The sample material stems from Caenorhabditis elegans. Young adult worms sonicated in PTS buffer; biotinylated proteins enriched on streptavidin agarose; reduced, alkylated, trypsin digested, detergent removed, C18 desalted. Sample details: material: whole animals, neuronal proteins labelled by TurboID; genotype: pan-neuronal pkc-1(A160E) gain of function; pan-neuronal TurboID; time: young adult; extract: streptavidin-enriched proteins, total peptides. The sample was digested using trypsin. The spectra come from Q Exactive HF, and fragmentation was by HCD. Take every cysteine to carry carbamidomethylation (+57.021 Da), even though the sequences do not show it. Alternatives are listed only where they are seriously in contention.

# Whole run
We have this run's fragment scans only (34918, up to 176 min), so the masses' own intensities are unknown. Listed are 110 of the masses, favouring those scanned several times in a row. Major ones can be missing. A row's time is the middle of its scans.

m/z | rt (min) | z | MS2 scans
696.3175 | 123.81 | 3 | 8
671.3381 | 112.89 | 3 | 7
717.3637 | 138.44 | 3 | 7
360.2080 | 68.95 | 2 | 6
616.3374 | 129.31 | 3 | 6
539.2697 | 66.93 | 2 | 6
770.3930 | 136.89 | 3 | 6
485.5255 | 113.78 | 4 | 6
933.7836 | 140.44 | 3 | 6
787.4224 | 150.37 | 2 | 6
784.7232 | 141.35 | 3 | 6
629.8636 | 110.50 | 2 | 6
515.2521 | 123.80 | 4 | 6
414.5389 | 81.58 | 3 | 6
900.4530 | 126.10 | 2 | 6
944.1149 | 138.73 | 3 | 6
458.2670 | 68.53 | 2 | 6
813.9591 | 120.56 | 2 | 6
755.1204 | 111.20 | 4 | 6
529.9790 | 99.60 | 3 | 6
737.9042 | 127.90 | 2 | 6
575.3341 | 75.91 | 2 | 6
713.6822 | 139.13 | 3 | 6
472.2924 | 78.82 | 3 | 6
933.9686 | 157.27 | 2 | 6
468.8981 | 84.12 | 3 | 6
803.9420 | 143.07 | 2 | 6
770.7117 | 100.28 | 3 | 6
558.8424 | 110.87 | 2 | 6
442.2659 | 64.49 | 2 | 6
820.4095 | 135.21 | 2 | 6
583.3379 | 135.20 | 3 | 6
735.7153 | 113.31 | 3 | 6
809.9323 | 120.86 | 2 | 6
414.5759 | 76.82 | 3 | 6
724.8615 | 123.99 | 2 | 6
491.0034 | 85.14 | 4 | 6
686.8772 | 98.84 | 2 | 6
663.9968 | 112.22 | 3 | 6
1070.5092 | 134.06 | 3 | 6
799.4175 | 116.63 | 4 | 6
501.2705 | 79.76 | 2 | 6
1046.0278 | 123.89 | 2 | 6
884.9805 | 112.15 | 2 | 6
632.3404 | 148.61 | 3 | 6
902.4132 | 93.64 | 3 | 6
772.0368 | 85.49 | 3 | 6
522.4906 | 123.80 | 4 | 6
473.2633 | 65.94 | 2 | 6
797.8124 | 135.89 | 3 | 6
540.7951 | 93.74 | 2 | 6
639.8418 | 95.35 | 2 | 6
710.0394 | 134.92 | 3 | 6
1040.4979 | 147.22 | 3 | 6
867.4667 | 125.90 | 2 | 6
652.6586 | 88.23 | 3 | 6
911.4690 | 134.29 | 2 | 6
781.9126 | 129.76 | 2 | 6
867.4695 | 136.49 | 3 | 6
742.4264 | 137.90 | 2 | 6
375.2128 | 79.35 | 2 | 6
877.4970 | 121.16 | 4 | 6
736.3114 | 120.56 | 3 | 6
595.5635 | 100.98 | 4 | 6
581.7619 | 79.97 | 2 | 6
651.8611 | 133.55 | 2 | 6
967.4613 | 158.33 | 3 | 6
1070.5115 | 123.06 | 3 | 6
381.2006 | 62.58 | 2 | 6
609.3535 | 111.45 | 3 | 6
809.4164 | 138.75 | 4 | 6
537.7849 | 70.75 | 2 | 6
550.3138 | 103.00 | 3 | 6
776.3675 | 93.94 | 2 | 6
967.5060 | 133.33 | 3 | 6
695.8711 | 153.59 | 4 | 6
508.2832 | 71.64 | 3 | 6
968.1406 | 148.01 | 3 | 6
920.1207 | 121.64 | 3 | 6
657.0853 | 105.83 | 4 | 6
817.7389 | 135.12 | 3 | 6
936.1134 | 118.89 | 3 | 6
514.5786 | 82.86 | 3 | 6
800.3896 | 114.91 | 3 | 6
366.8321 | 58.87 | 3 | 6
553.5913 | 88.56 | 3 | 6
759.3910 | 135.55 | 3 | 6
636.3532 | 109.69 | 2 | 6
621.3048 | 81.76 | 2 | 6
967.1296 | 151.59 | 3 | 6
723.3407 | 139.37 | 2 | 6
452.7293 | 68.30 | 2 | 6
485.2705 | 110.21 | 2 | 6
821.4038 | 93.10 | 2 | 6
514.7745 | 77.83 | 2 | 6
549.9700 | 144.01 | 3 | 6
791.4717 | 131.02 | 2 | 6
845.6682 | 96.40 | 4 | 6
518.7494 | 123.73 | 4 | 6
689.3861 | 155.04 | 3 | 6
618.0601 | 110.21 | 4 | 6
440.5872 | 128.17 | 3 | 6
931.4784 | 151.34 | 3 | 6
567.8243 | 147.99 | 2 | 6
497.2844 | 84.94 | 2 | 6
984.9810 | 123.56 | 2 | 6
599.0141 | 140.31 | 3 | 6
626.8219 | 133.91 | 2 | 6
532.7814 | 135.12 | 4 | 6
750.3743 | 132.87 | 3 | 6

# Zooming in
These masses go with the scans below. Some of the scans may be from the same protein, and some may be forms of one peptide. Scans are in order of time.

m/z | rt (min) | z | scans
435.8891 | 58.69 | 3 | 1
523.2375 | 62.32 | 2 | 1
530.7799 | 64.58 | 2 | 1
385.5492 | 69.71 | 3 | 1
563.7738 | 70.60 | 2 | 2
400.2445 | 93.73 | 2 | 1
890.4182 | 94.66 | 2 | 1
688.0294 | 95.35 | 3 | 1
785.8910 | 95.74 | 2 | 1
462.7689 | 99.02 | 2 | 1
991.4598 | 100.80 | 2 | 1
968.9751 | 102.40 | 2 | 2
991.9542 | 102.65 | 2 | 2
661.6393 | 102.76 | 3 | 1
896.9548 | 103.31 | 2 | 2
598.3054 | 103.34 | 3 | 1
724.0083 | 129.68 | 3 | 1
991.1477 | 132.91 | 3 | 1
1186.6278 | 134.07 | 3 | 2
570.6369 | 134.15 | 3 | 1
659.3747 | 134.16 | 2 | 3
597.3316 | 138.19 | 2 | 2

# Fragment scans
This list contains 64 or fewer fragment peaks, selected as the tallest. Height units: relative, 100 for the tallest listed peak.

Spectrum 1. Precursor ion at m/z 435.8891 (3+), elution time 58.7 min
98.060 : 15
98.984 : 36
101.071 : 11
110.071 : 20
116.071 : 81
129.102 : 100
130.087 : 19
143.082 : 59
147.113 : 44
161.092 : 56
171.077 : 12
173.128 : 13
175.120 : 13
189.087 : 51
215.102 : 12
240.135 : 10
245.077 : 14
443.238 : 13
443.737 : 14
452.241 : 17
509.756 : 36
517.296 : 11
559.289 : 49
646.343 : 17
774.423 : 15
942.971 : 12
Interpreted peaks:
| m/z | ion |
|---|---|
| 129.102 | y(1)-H2O |
| 161.092 | a(2) |
| 189.087 | b(2) |
| 559.289 | y(9) 2+ |
| 147.113 | y(1) |
| 509.756 | y(8) 2+ |
| 130.087 | y(1)-NH3 |
| 646.343 | y(5) |
| 452.241 | y(7) 2+ |
| 774.423 | y(6) |
| 443.737 | y(7)-H2O 2+ isotope |
| 245.077 | internal DE |
| 443.238 | y(7)-H2O 2+ |
| 215.102 | internal VD |
| 171.077 | b(2)-H2O |
| 101.071 | imm(Q) |
| 517.296 | y(4) |
Proposed peptides: {"STVDEKEELQK": 0.99}
Protein: Major sperm protein (vpr-1, O44782)

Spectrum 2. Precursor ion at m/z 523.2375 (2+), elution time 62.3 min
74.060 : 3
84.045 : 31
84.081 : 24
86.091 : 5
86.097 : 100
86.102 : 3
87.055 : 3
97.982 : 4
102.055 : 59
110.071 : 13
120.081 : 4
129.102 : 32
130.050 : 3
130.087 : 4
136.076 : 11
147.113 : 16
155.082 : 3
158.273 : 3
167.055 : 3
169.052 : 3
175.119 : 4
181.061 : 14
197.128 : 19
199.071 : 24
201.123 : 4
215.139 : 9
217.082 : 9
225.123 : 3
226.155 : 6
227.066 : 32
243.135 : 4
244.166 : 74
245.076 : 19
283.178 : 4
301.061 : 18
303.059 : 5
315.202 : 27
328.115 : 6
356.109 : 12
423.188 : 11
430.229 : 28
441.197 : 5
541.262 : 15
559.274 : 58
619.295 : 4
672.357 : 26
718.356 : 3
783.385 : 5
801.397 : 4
Interpreted peaks: no ion series assigned
Proposed peptides: no reliable match

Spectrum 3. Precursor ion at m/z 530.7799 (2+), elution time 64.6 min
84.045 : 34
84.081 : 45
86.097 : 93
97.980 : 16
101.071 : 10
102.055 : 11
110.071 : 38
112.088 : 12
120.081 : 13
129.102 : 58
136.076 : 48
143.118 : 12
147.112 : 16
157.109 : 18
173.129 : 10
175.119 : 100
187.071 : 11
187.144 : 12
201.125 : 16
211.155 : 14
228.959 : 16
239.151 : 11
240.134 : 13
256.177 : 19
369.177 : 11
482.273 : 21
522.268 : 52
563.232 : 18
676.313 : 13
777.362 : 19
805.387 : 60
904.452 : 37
Interpreted peaks:
| m/z | ion |
|---|---|
| 175.119 | y(1) |
| 805.387 | y(6) |
| 522.268 | p-NH3 2+ |
| 904.452 | y(7) |
| 84.045 | imm(E-H2O) |
| 482.273 | b(4) |
| 256.177 | b(2) |
| 157.109 | y(1)-H2O |
| 120.081 | imm(F) |
| 112.088 | imm(R-NH3) |
| 239.151 | b(2)-NH3 |
| 102.055 | imm(E) |
| 101.071 | imm(Q) |
Proposed peptides: {"RVPEFQER": 0.99}
Protein: Mediator of RNA polymerase II transcription subunit 4 (mdt-4, Q23523)

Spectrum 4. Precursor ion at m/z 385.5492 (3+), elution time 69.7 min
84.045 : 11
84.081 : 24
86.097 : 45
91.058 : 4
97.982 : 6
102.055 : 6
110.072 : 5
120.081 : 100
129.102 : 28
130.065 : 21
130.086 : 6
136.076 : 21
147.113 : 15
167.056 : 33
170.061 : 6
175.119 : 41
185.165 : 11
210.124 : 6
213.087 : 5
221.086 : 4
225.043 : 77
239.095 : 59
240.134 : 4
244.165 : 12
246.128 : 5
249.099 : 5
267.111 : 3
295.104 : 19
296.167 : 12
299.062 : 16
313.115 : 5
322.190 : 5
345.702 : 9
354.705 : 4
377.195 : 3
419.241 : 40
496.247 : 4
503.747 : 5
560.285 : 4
Interpreted peaks:
| m/z | ion |
|---|---|
| 120.081 | imm(F) |
| 86.097 | imm(L/I) |
| 175.119 | y(1) |
| 419.241 | y(3) |
| 84.081 | imm(K-NH3) |
| 84.045 | imm(E-H2O) |
| 102.055 | a(1) |
| 210.124 | y(3) 2+ |
| 322.190 | y(2) |
| 249.099 | b(2)-H2O |
| 110.072 | imm(H) |
| 267.111 | b(2) |
| 377.195 | b(3)-H2O |
Proposed peptides: {"EHKEIVPFR": 0.30}
Protein: Large ribosomal subunit protein uL22 (rpl-17, Q9BL19), if the peptide is right

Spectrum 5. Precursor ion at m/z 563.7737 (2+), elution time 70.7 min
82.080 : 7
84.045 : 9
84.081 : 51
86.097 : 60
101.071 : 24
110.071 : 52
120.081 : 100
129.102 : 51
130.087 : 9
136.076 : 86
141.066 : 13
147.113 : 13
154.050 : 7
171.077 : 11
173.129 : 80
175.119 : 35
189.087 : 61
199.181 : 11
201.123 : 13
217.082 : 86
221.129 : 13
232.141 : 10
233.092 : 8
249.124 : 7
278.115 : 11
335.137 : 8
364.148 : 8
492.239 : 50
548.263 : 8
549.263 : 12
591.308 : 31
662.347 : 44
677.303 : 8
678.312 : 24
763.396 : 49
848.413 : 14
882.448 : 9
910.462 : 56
Interpreted peaks:
| m/z | ion |
|---|---|
| 120.081 | imm(F) |
| 217.082 | b(2) |
| 189.087 | a(2) |
| 910.462 | y(8) |
| 492.239 | y(4) |
| 763.396 | y(7) |
| 662.347 | y(6) |
| 175.119 | y(1) |
| 591.308 | y(5) |
| 221.129 | internal FT-CO |
| 84.045 | imm(E-H2O) |
| 364.148 | b(3) |
| 249.124 | internal FT |
Proposed peptides: {"SEFTAVSTER": 0.99}
Protein: Dolichyl-diphosphooligosaccharide--protein glycosyltransferase subunit dad-1 (dad-1, P52872)

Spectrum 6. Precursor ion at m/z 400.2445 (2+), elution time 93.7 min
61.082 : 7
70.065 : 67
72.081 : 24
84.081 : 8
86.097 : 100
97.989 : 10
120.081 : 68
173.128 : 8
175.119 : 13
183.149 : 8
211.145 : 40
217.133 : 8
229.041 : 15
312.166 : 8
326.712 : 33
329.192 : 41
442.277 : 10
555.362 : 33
Interpreted peaks:
| m/z | ion |
|---|---|
| 86.097 | imm(L/I) |
| 120.081 | imm(F) |
| 70.065 | imm(P) |
| 329.192 | y(3) |
| 211.145 | internal PL |
| 326.712 | y(6) 2+ |
| 555.362 | y(5) |
| 175.119 | y(1) |
| 442.277 | y(4) |
| 183.149 | internal PL-CO |
| 312.166 | y(3)-NH3 |
| 217.133 | a(2) |
Proposed peptides: {"FPLIPGR": 0.95}
Protein: Reticulon-4-interacting protein 1, mitochondrial (rad-8, Q4W4Z2)

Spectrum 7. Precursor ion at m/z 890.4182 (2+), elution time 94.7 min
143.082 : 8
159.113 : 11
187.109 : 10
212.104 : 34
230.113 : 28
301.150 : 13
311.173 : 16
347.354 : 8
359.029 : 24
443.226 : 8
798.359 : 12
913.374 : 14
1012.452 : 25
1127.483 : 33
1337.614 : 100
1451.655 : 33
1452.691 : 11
Interpreted peaks:
| m/z | ion |
|---|---|
| 1337.614 | y(12) |
| 212.104 | b(3)-H2O |
| 1127.483 | y(10) |
| 1451.655 | y(13) |
| 230.113 | b(3) |
| 1012.452 | y(9) |
| 311.173 | b(4)-H2O |
| 913.374 | y(8) |
| 301.150 | internal SVN |
| 798.359 | y(7) |
| 159.113 | internal SV-CO |
| 187.109 | internal SV |
| 443.226 | b(5) |
| 143.082 | b(2) |
Proposed peptides: {"AASVNPIDVDMSQGYGR": 0.99}
Protein: Reticulon-4-interacting protein 1, mitochondrial (rad-8, Q4W4Z2)

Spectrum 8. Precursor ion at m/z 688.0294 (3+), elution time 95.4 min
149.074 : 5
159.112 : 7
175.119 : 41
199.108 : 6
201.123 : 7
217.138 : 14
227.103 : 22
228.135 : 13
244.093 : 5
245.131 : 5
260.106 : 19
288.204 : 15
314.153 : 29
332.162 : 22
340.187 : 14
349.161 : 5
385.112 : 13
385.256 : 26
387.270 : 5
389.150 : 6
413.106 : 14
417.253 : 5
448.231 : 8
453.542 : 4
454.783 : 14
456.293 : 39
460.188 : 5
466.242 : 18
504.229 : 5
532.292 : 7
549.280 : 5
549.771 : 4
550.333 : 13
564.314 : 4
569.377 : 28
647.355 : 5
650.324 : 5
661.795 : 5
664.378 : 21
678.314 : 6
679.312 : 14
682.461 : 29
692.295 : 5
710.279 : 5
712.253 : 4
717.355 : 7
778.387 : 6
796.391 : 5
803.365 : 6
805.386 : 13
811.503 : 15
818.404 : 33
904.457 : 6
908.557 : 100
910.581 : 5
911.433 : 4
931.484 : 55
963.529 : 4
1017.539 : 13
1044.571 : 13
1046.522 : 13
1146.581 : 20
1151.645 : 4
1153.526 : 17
Interpreted peaks: no ion series assigned
Proposed peptides: no reliable match
Part of the spectrum fits: GAHTVTTQNNEPELLAPLR (3+, m/z 687.69): y(1) 175.119, y(2) 288.204, y(3) 385.256, y(4) 456.293, b(5) 466.242, y(5) 569.377, y(6) 682.461, b(8) 796.391, y(7) 811.503, y(8) 908.557, y(10) 1151.645, b(11) 1153.526

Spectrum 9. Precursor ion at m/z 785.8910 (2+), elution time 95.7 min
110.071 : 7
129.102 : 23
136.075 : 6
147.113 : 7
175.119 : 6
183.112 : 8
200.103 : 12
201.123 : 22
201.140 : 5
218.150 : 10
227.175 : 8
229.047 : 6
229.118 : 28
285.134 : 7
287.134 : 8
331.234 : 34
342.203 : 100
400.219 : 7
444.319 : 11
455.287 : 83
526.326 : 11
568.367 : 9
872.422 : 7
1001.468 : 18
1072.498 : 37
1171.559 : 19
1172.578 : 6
Interpreted peaks:
| m/z | ion |
|---|---|
| 1072.498 | y(9) |
| 129.102 | y(1)-H2O |
| 201.123 | b(2) |
| 1171.559 | y(10) |
| 1001.468 | y(8) |
| 287.134 | internal SAQ |
| 183.112 | b(2)-H2O |
| 147.113 | y(1) |
| 872.422 | y(7) |
| 400.219 | b(4) |
| 136.075 | imm(Y) |
Proposed peptides: {"ISAQVAEFYSEAQK": 0.90}
Protein: Apoptosis-linked gene 2-interacting protein X 1 (alx-1, P34552)

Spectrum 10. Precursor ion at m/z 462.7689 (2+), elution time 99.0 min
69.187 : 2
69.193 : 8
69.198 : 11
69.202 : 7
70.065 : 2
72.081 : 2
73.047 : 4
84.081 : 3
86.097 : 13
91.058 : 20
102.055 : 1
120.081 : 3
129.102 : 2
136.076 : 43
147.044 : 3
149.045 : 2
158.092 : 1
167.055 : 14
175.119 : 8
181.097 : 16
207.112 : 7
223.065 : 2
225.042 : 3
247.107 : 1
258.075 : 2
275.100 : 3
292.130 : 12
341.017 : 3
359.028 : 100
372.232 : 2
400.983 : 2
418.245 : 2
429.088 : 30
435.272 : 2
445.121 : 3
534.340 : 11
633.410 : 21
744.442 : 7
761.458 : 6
Interpreted peaks:
| m/z | ion |
|---|---|
| 136.076 | imm(Y) |
| 633.410 | y(5) |
| 86.097 | imm(L/I) |
| 292.130 | b(2) |
| 534.340 | y(4) |
| 175.119 | y(1) |
| 744.442 | y(6)-NH3 |
| 761.458 | y(6) |
| 120.081 | imm(F) |
| 275.100 | b(2)-NH3 |
| 72.081 | imm(V) |
| 418.245 | y(3)-NH3 |
| 435.272 | y(3) |
| 158.092 | y(1)-NH3 |
Proposed peptides: {"YQVVFLR": 0.99}
Protein: Lysozyme-like protein 2 (lys-2, O62416)

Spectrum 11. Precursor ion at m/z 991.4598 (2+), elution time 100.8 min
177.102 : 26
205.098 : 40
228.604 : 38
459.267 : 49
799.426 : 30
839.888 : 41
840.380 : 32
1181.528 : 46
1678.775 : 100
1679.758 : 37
Interpreted peaks:
| m/z | ion |
|---|---|
| 1678.775 | y(16) |
| 459.267 | y(4) |
| 1181.528 | y(10) |
| 839.888 | y(16) 2+ |
| 205.098 | b(2) |
| 177.102 | a(2) |
Proposed peptides: {"GFVPTGNGAFDSNCVGNIR": 0.60}
Protein: Lysozyme-like protein 2 (lys-2, O62416), if the peptide is right

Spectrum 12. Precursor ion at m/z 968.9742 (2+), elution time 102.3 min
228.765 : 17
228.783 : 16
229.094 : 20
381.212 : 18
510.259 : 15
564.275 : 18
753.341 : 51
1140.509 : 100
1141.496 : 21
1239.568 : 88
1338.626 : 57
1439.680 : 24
Interpreted peaks:
| m/z | ion |
|---|---|
| 1140.509 | y(10) |
| 1239.568 | y(11) |
| 1338.626 | y(12) |
| 753.341 | y(7) |
| 1439.680 | y(13) |
| 229.094 | internal NN |
| 381.212 | y(3) |
| 510.259 | y(4) |
Proposed peptides: {"LGVNNTVVCNLGGEEFSK": 0.90}
Protein: 26S rRNA (cytosine-C(5))-methyltransferase nsun-1 (nsun-1, Q9TYV5)

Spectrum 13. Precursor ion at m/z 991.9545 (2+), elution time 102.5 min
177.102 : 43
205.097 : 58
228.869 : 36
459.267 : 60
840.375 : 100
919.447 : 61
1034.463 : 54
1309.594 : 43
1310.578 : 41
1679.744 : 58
Interpreted peaks:
| m/z | ion |
|---|---|
| 840.375 | y(16) 2+ |
| 919.447 | y(8) |
| 459.267 | y(4) |
| 1679.744 | y(16) |
| 205.097 | b(2) |
| 1034.463 | y(9) |
| 177.102 | a(2) |
| 1309.594 | y(12) |
Proposed peptides: {"GFVPTGN[Deamidated]GAFDSNCVGNIR": 0.90}
Protein: Lysozyme-like protein 2 (lys-2, O62416)

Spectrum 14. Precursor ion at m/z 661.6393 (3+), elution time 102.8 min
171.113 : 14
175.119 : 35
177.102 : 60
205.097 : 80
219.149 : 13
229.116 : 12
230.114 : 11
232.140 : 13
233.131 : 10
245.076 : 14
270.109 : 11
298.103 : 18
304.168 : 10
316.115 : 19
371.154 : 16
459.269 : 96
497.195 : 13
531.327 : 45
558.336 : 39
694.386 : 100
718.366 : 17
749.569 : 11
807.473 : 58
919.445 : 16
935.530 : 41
Same neutral mass as scan 13, at another charge and at about the same time. Shared peaks include that scan's b(2), y(4) and y(8).
Interpreted peaks:
| m/z | ion |
|---|---|
| 459.269 | y(4) |
| 205.097 | b(2) |
| 177.102 | a(2) |
| 558.336 | y(5) |
| 175.119 | y(1) |
| 718.366 | y(6) |
| 371.154 | internal PTGN[Deamidated] |
| 919.445 | y(8) |
| 304.168 | b(3) |
Proposed peptides: {"GFVPTGN[Deamidated]GAFDSNCVGNIR": 0.90}
Protein: Lysozyme-like protein 2 (lys-2, O62416)

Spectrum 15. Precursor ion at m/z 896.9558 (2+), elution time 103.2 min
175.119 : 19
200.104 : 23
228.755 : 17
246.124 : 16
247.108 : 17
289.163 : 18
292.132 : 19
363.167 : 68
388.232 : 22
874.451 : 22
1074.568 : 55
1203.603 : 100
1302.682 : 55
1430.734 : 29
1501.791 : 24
Interpreted peaks:
| m/z | ion |
|---|---|
| 1203.603 | y(10) |
| 363.167 | b(3) |
| 1074.568 | y(9) |
| 1302.682 | y(11) |
| 1430.734 | y(12) |
| 1501.791 | y(13) |
| 200.104 | internal AQ |
| 874.451 | y(7) |
| 388.232 | y(3) |
| 175.119 | y(1) |
| 292.132 | b(2) |
| 289.163 | y(2) |
Proposed peptides: {"QYAQVETVCNLVVNR": 0.99}
Protein: Lysozyme-like protein 2 (lys-2, O62416)

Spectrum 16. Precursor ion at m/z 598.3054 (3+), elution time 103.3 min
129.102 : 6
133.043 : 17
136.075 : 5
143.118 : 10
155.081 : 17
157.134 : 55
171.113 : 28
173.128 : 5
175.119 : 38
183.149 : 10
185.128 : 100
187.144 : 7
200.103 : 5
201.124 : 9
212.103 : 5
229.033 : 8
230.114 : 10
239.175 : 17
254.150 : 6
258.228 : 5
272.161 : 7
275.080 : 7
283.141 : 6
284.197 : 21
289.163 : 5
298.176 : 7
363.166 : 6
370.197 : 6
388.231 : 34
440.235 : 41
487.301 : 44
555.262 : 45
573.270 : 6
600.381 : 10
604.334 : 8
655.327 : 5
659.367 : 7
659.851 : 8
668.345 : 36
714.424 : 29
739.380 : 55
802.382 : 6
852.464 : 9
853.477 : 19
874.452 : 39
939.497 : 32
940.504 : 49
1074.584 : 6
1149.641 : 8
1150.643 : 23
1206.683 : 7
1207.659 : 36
The same neutral mass as scan 15, at another charge and at about the same time. Shared peaks include scan 15's b(3), y(1), y(2), y(3), y(7) and y(9).
Interpreted peaks:
| m/z | ion |
|---|---|
| 487.301 | y(4) |
| 874.452 | y(7) |
| 175.119 | y(1) |
| 388.231 | y(3) |
| 714.424 | y(6) |
| 133.043 | imm(C(cam)) |
| 600.381 | y(5) |
| 802.382 | b(7)-H2O |
| 1074.584 | y(9) |
| 573.270 | b(5)-NH3 |
| 363.166 | b(3) |
| 289.163 | y(2) |
| 136.075 | imm(Y) |
Proposed peptides: {"QYAQVETVCNLVVNR": 0.99}
Protein: Lysozyme-like protein 2 (lys-2, O62416)
Probable co-eluting peptide: IAVATQGPISIAIDAGHR (3+, m/z 597.34): b(2) 185.128, b(3) 284.197, y(4) 440.235, y(5) 555.262, y(6) 668.345, y(7) 739.380, y(8) 852.464, y(9) 939.497, y(11) 1149.641

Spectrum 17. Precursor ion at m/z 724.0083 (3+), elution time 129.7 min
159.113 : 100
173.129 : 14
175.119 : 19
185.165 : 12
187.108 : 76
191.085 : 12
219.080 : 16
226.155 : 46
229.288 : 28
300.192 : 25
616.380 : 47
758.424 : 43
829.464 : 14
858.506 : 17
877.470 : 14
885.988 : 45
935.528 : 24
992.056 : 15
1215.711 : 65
Interpreted peaks: no ion series assigned
Proposed peptides: no confident match

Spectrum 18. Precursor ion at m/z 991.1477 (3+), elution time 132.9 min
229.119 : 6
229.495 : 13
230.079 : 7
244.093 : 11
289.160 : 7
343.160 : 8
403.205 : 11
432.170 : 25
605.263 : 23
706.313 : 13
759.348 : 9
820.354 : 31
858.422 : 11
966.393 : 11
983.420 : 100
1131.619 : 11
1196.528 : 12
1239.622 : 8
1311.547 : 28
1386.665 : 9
Interpreted peaks:
| m/z | ion |
|---|---|
| 983.420 | y(8) |
| 820.354 | y(7) |
| 1311.547 | y(11) |
| 432.170 | b(4) |
| 605.263 | y(5) |
| 706.313 | y(6) |
| 1196.528 | y(10) |
| 858.422 | b(8) |
| 244.093 | internal NE |
| 403.205 | y(3) |
| 966.393 | y(8)-NH3 |
| 759.348 | b(7) |
| 343.160 | internal NEV |
| 289.160 | y(2) |
| 229.119 | internal EV |
Proposed peptides: {"STNEVDLVKPLTSYIDNVYNTSDNNR": 0.90}
Protein: Apoptosis-linked gene 2-interacting protein X 1 (alx-1, P34552)

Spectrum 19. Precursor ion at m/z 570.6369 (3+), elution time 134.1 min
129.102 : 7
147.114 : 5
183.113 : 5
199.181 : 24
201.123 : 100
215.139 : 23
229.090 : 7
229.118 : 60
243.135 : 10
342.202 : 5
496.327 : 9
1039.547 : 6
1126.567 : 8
Interpreted peaks:
| m/z | ion |
|---|---|
| 201.123 | a(2) |
| 229.118 | b(2) |
| 215.139 | internal LE-CO |
| 243.135 | internal LE |
| 496.327 | y(4) |
| 1126.567 | y(10) |
| 129.102 | y(1)-H2O |
| 1039.547 | y(9) |
| 342.202 | b(3) |
| 147.114 | y(1) |
Proposed peptides: {"DLLLESADDLEHIVK": 0.90}
Protein: Mediator of RNA polymerase II transcription subunit 4 (mdt-4, Q23523)

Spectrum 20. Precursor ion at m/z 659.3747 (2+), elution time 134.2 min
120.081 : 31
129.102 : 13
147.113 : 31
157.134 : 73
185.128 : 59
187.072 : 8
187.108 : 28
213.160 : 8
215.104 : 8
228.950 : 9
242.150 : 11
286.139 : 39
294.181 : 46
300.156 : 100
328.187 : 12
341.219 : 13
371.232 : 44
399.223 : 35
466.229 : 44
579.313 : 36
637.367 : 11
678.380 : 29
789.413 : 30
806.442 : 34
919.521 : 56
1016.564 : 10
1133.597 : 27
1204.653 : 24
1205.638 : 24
Interpreted peaks:
| m/z | ion |
|---|---|
| 300.156 | b(3) |
| 157.134 | a(2) |
| 185.128 | b(2) |
| 919.521 | y(8) |
| 294.181 | y(2) |
| 466.229 | y(4) |
| 286.139 | internal ADV |
| 579.313 | y(5) |
| 399.223 | b(4) |
| 806.442 | y(7) |
| 120.081 | imm(F) |
| 147.113 | y(1) |
| 789.413 | y(7)-NH3 |
| 678.380 | y(6) |
| 187.108 | internal DV-CO |
| 1204.653 | y(11) |
| 129.102 | y(1)-H2O |
| 341.219 | internal VIQ |
| 328.187 | internal DVI |
| 242.150 | internal IQ |
| 215.104 | internal DV |
| 187.072 | internal AD |
| 213.160 | internal VI |
Proposed peptides: {"IADVIQVLGDFK": 0.99}
Protein: 26S rRNA (cytosine-C(5))-methyltransferase nsun-1 (nsun-1, Q9TYV5)

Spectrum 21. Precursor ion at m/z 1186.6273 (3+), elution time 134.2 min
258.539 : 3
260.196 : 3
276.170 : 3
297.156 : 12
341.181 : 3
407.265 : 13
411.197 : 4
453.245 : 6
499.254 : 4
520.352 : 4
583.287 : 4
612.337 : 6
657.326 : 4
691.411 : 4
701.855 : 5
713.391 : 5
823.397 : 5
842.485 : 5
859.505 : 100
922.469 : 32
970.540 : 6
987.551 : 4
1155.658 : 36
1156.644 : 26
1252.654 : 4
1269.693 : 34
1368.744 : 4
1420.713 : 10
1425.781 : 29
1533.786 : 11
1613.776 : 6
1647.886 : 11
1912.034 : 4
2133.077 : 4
Interpreted peaks:
| m/z | ion |
|---|---|
| 859.505 | y(8) |
| 1155.658 | y(11) |
| 1269.693 | y(12) |
| 922.469 | b(8) |
| 1425.781 | y(14) |
| 407.265 | y(3) |
| 297.156 | internal PAQ |
| 1533.786 | b(15) |
| 1420.713 | b(14) |
| 453.245 | internal PAGNI |
| 970.540 | y(9)-NH3 |
| 823.397 | b(7) |
| 713.391 | y(14) 2+ |
| 701.855 | b(14)-H2O 2+ |
| 842.485 | y(8)-NH3 |
| 2133.077 | b(21) |
| 1368.744 | y(13) |
| 691.411 | y(6) |
| 411.197 | internal NPAQ |
| 1252.654 | y(12)-NH3 |
| 499.254 | internal PAATSA |
| 520.352 | y(4) |
| 987.551 | y(9) |
| 341.181 | internal PAAT |
| 260.196 | y(2) |
| 276.170 | internal FK |
Proposed peptides: {"FAAEEFKVPAATSAIITNDGVGVNPAQPAGNIFLK": 0.90}
Protein: Ubiquitin-fold modifier 1 (ufm-1, P34661)

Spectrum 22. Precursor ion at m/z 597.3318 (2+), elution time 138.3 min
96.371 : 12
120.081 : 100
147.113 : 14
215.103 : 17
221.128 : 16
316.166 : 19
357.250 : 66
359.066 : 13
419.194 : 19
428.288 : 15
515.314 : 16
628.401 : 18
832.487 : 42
Interpreted peaks:
| m/z | ion |
|---|---|
| 120.081 | imm(F) |
| 357.250 | y(3) |
| 832.487 | y(8) |
| 419.194 | b(4) |
| 628.401 | y(6) |
| 215.103 | b(2) |
| 428.288 | y(4) |
| 147.113 | y(1) |
Proposed peptides: {"[Acetyl]-ATFGFLSAPLK": 0.99}
Protein: Apoptosis-linked gene 2-interacting protein X 1 (alx-1, P34552)

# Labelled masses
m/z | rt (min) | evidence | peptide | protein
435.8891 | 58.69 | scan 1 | STVDEKEELQK | vpr-1
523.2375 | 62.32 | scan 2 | unlabelled | -
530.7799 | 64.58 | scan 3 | RVPEFQER | mdt-4
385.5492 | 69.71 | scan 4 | EHKEIVPFR (only a guess) | rpl-17, if the peptide is right
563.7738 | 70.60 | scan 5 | SEFTAVSTER | dad-1
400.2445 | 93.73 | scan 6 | FPLIPGR | rad-8
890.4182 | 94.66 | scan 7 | AASVNPIDVDMSQGYGR | rad-8
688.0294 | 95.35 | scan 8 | unlabelled | -
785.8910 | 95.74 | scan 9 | ISAQVAEFYSEAQK | alx-1
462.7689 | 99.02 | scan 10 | YQVVFLR | lys-2
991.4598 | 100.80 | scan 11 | GFVPTGNGAFDSNCVGNIR (uncertain) | lys-2, if the peptide is right
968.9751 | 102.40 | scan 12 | LGVNNTVVCNLGGEEFSK | nsun-1
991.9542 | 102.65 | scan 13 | GFVPTGN[Deamidated]GAFDSNCVGNIR | lys-2
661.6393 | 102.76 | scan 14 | GFVPTGN[Deamidated]GAFDSNCVGNIR | lys-2
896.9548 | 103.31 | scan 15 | QYAQVETVCNLVVNR | lys-2
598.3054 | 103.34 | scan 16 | QYAQVETVCNLVVNR | lys-2
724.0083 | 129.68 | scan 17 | unlabelled | -
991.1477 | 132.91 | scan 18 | STNEVDLVKPLTSYIDNVYNTSDNNR | alx-1
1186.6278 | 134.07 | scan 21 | FAAEEFKVPAATSAIITNDGVGVNPAQPAGNIFLK | ufm-1
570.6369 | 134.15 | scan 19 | DLLLESADDLEHIVK | mdt-4
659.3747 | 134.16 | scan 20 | IADVIQVLGDFK | nsun-1
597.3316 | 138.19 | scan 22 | [Acetyl]-ATFGFLSAPLK | alx-1

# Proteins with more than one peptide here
- Scans 3 and 19: 2 peptides of Mediator of RNA polymerase II transcription subunit 4 (mdt-4, Q23523). These scans cover residues 11-25 and 66-73 of its 334 residues.
- Scans 6 and 7: 2 peptides of Reticulon-4-interacting protein 1, mitochondrial (rad-8, Q4W4Z2). These scans cover residues 51-67 and 86-92 of its 366 residues.
- Scans 9, 18 and 22: 3 peptides of Apoptosis-linked gene 2-interacting protein X 1 (alx-1, P34552). These scans cover residues 2-38 and 218-231 of its 882 residues.
- Scans 10, 13, 14, 15 and 16: 3 peptides of Lysozyme-like protein 2 (lys-2, O62416). These scans cover residues 70-95 and 233-247 of its 279 residues. Scan 11 may belong here too.
- Scans 12 and 20: 2 peptides of 26S rRNA (cytosine-C(5))-methyltransferase nsun-1 (nsun-1, Q9TYV5). These scans cover residues 163-174 and 353-370 of its 664 residues.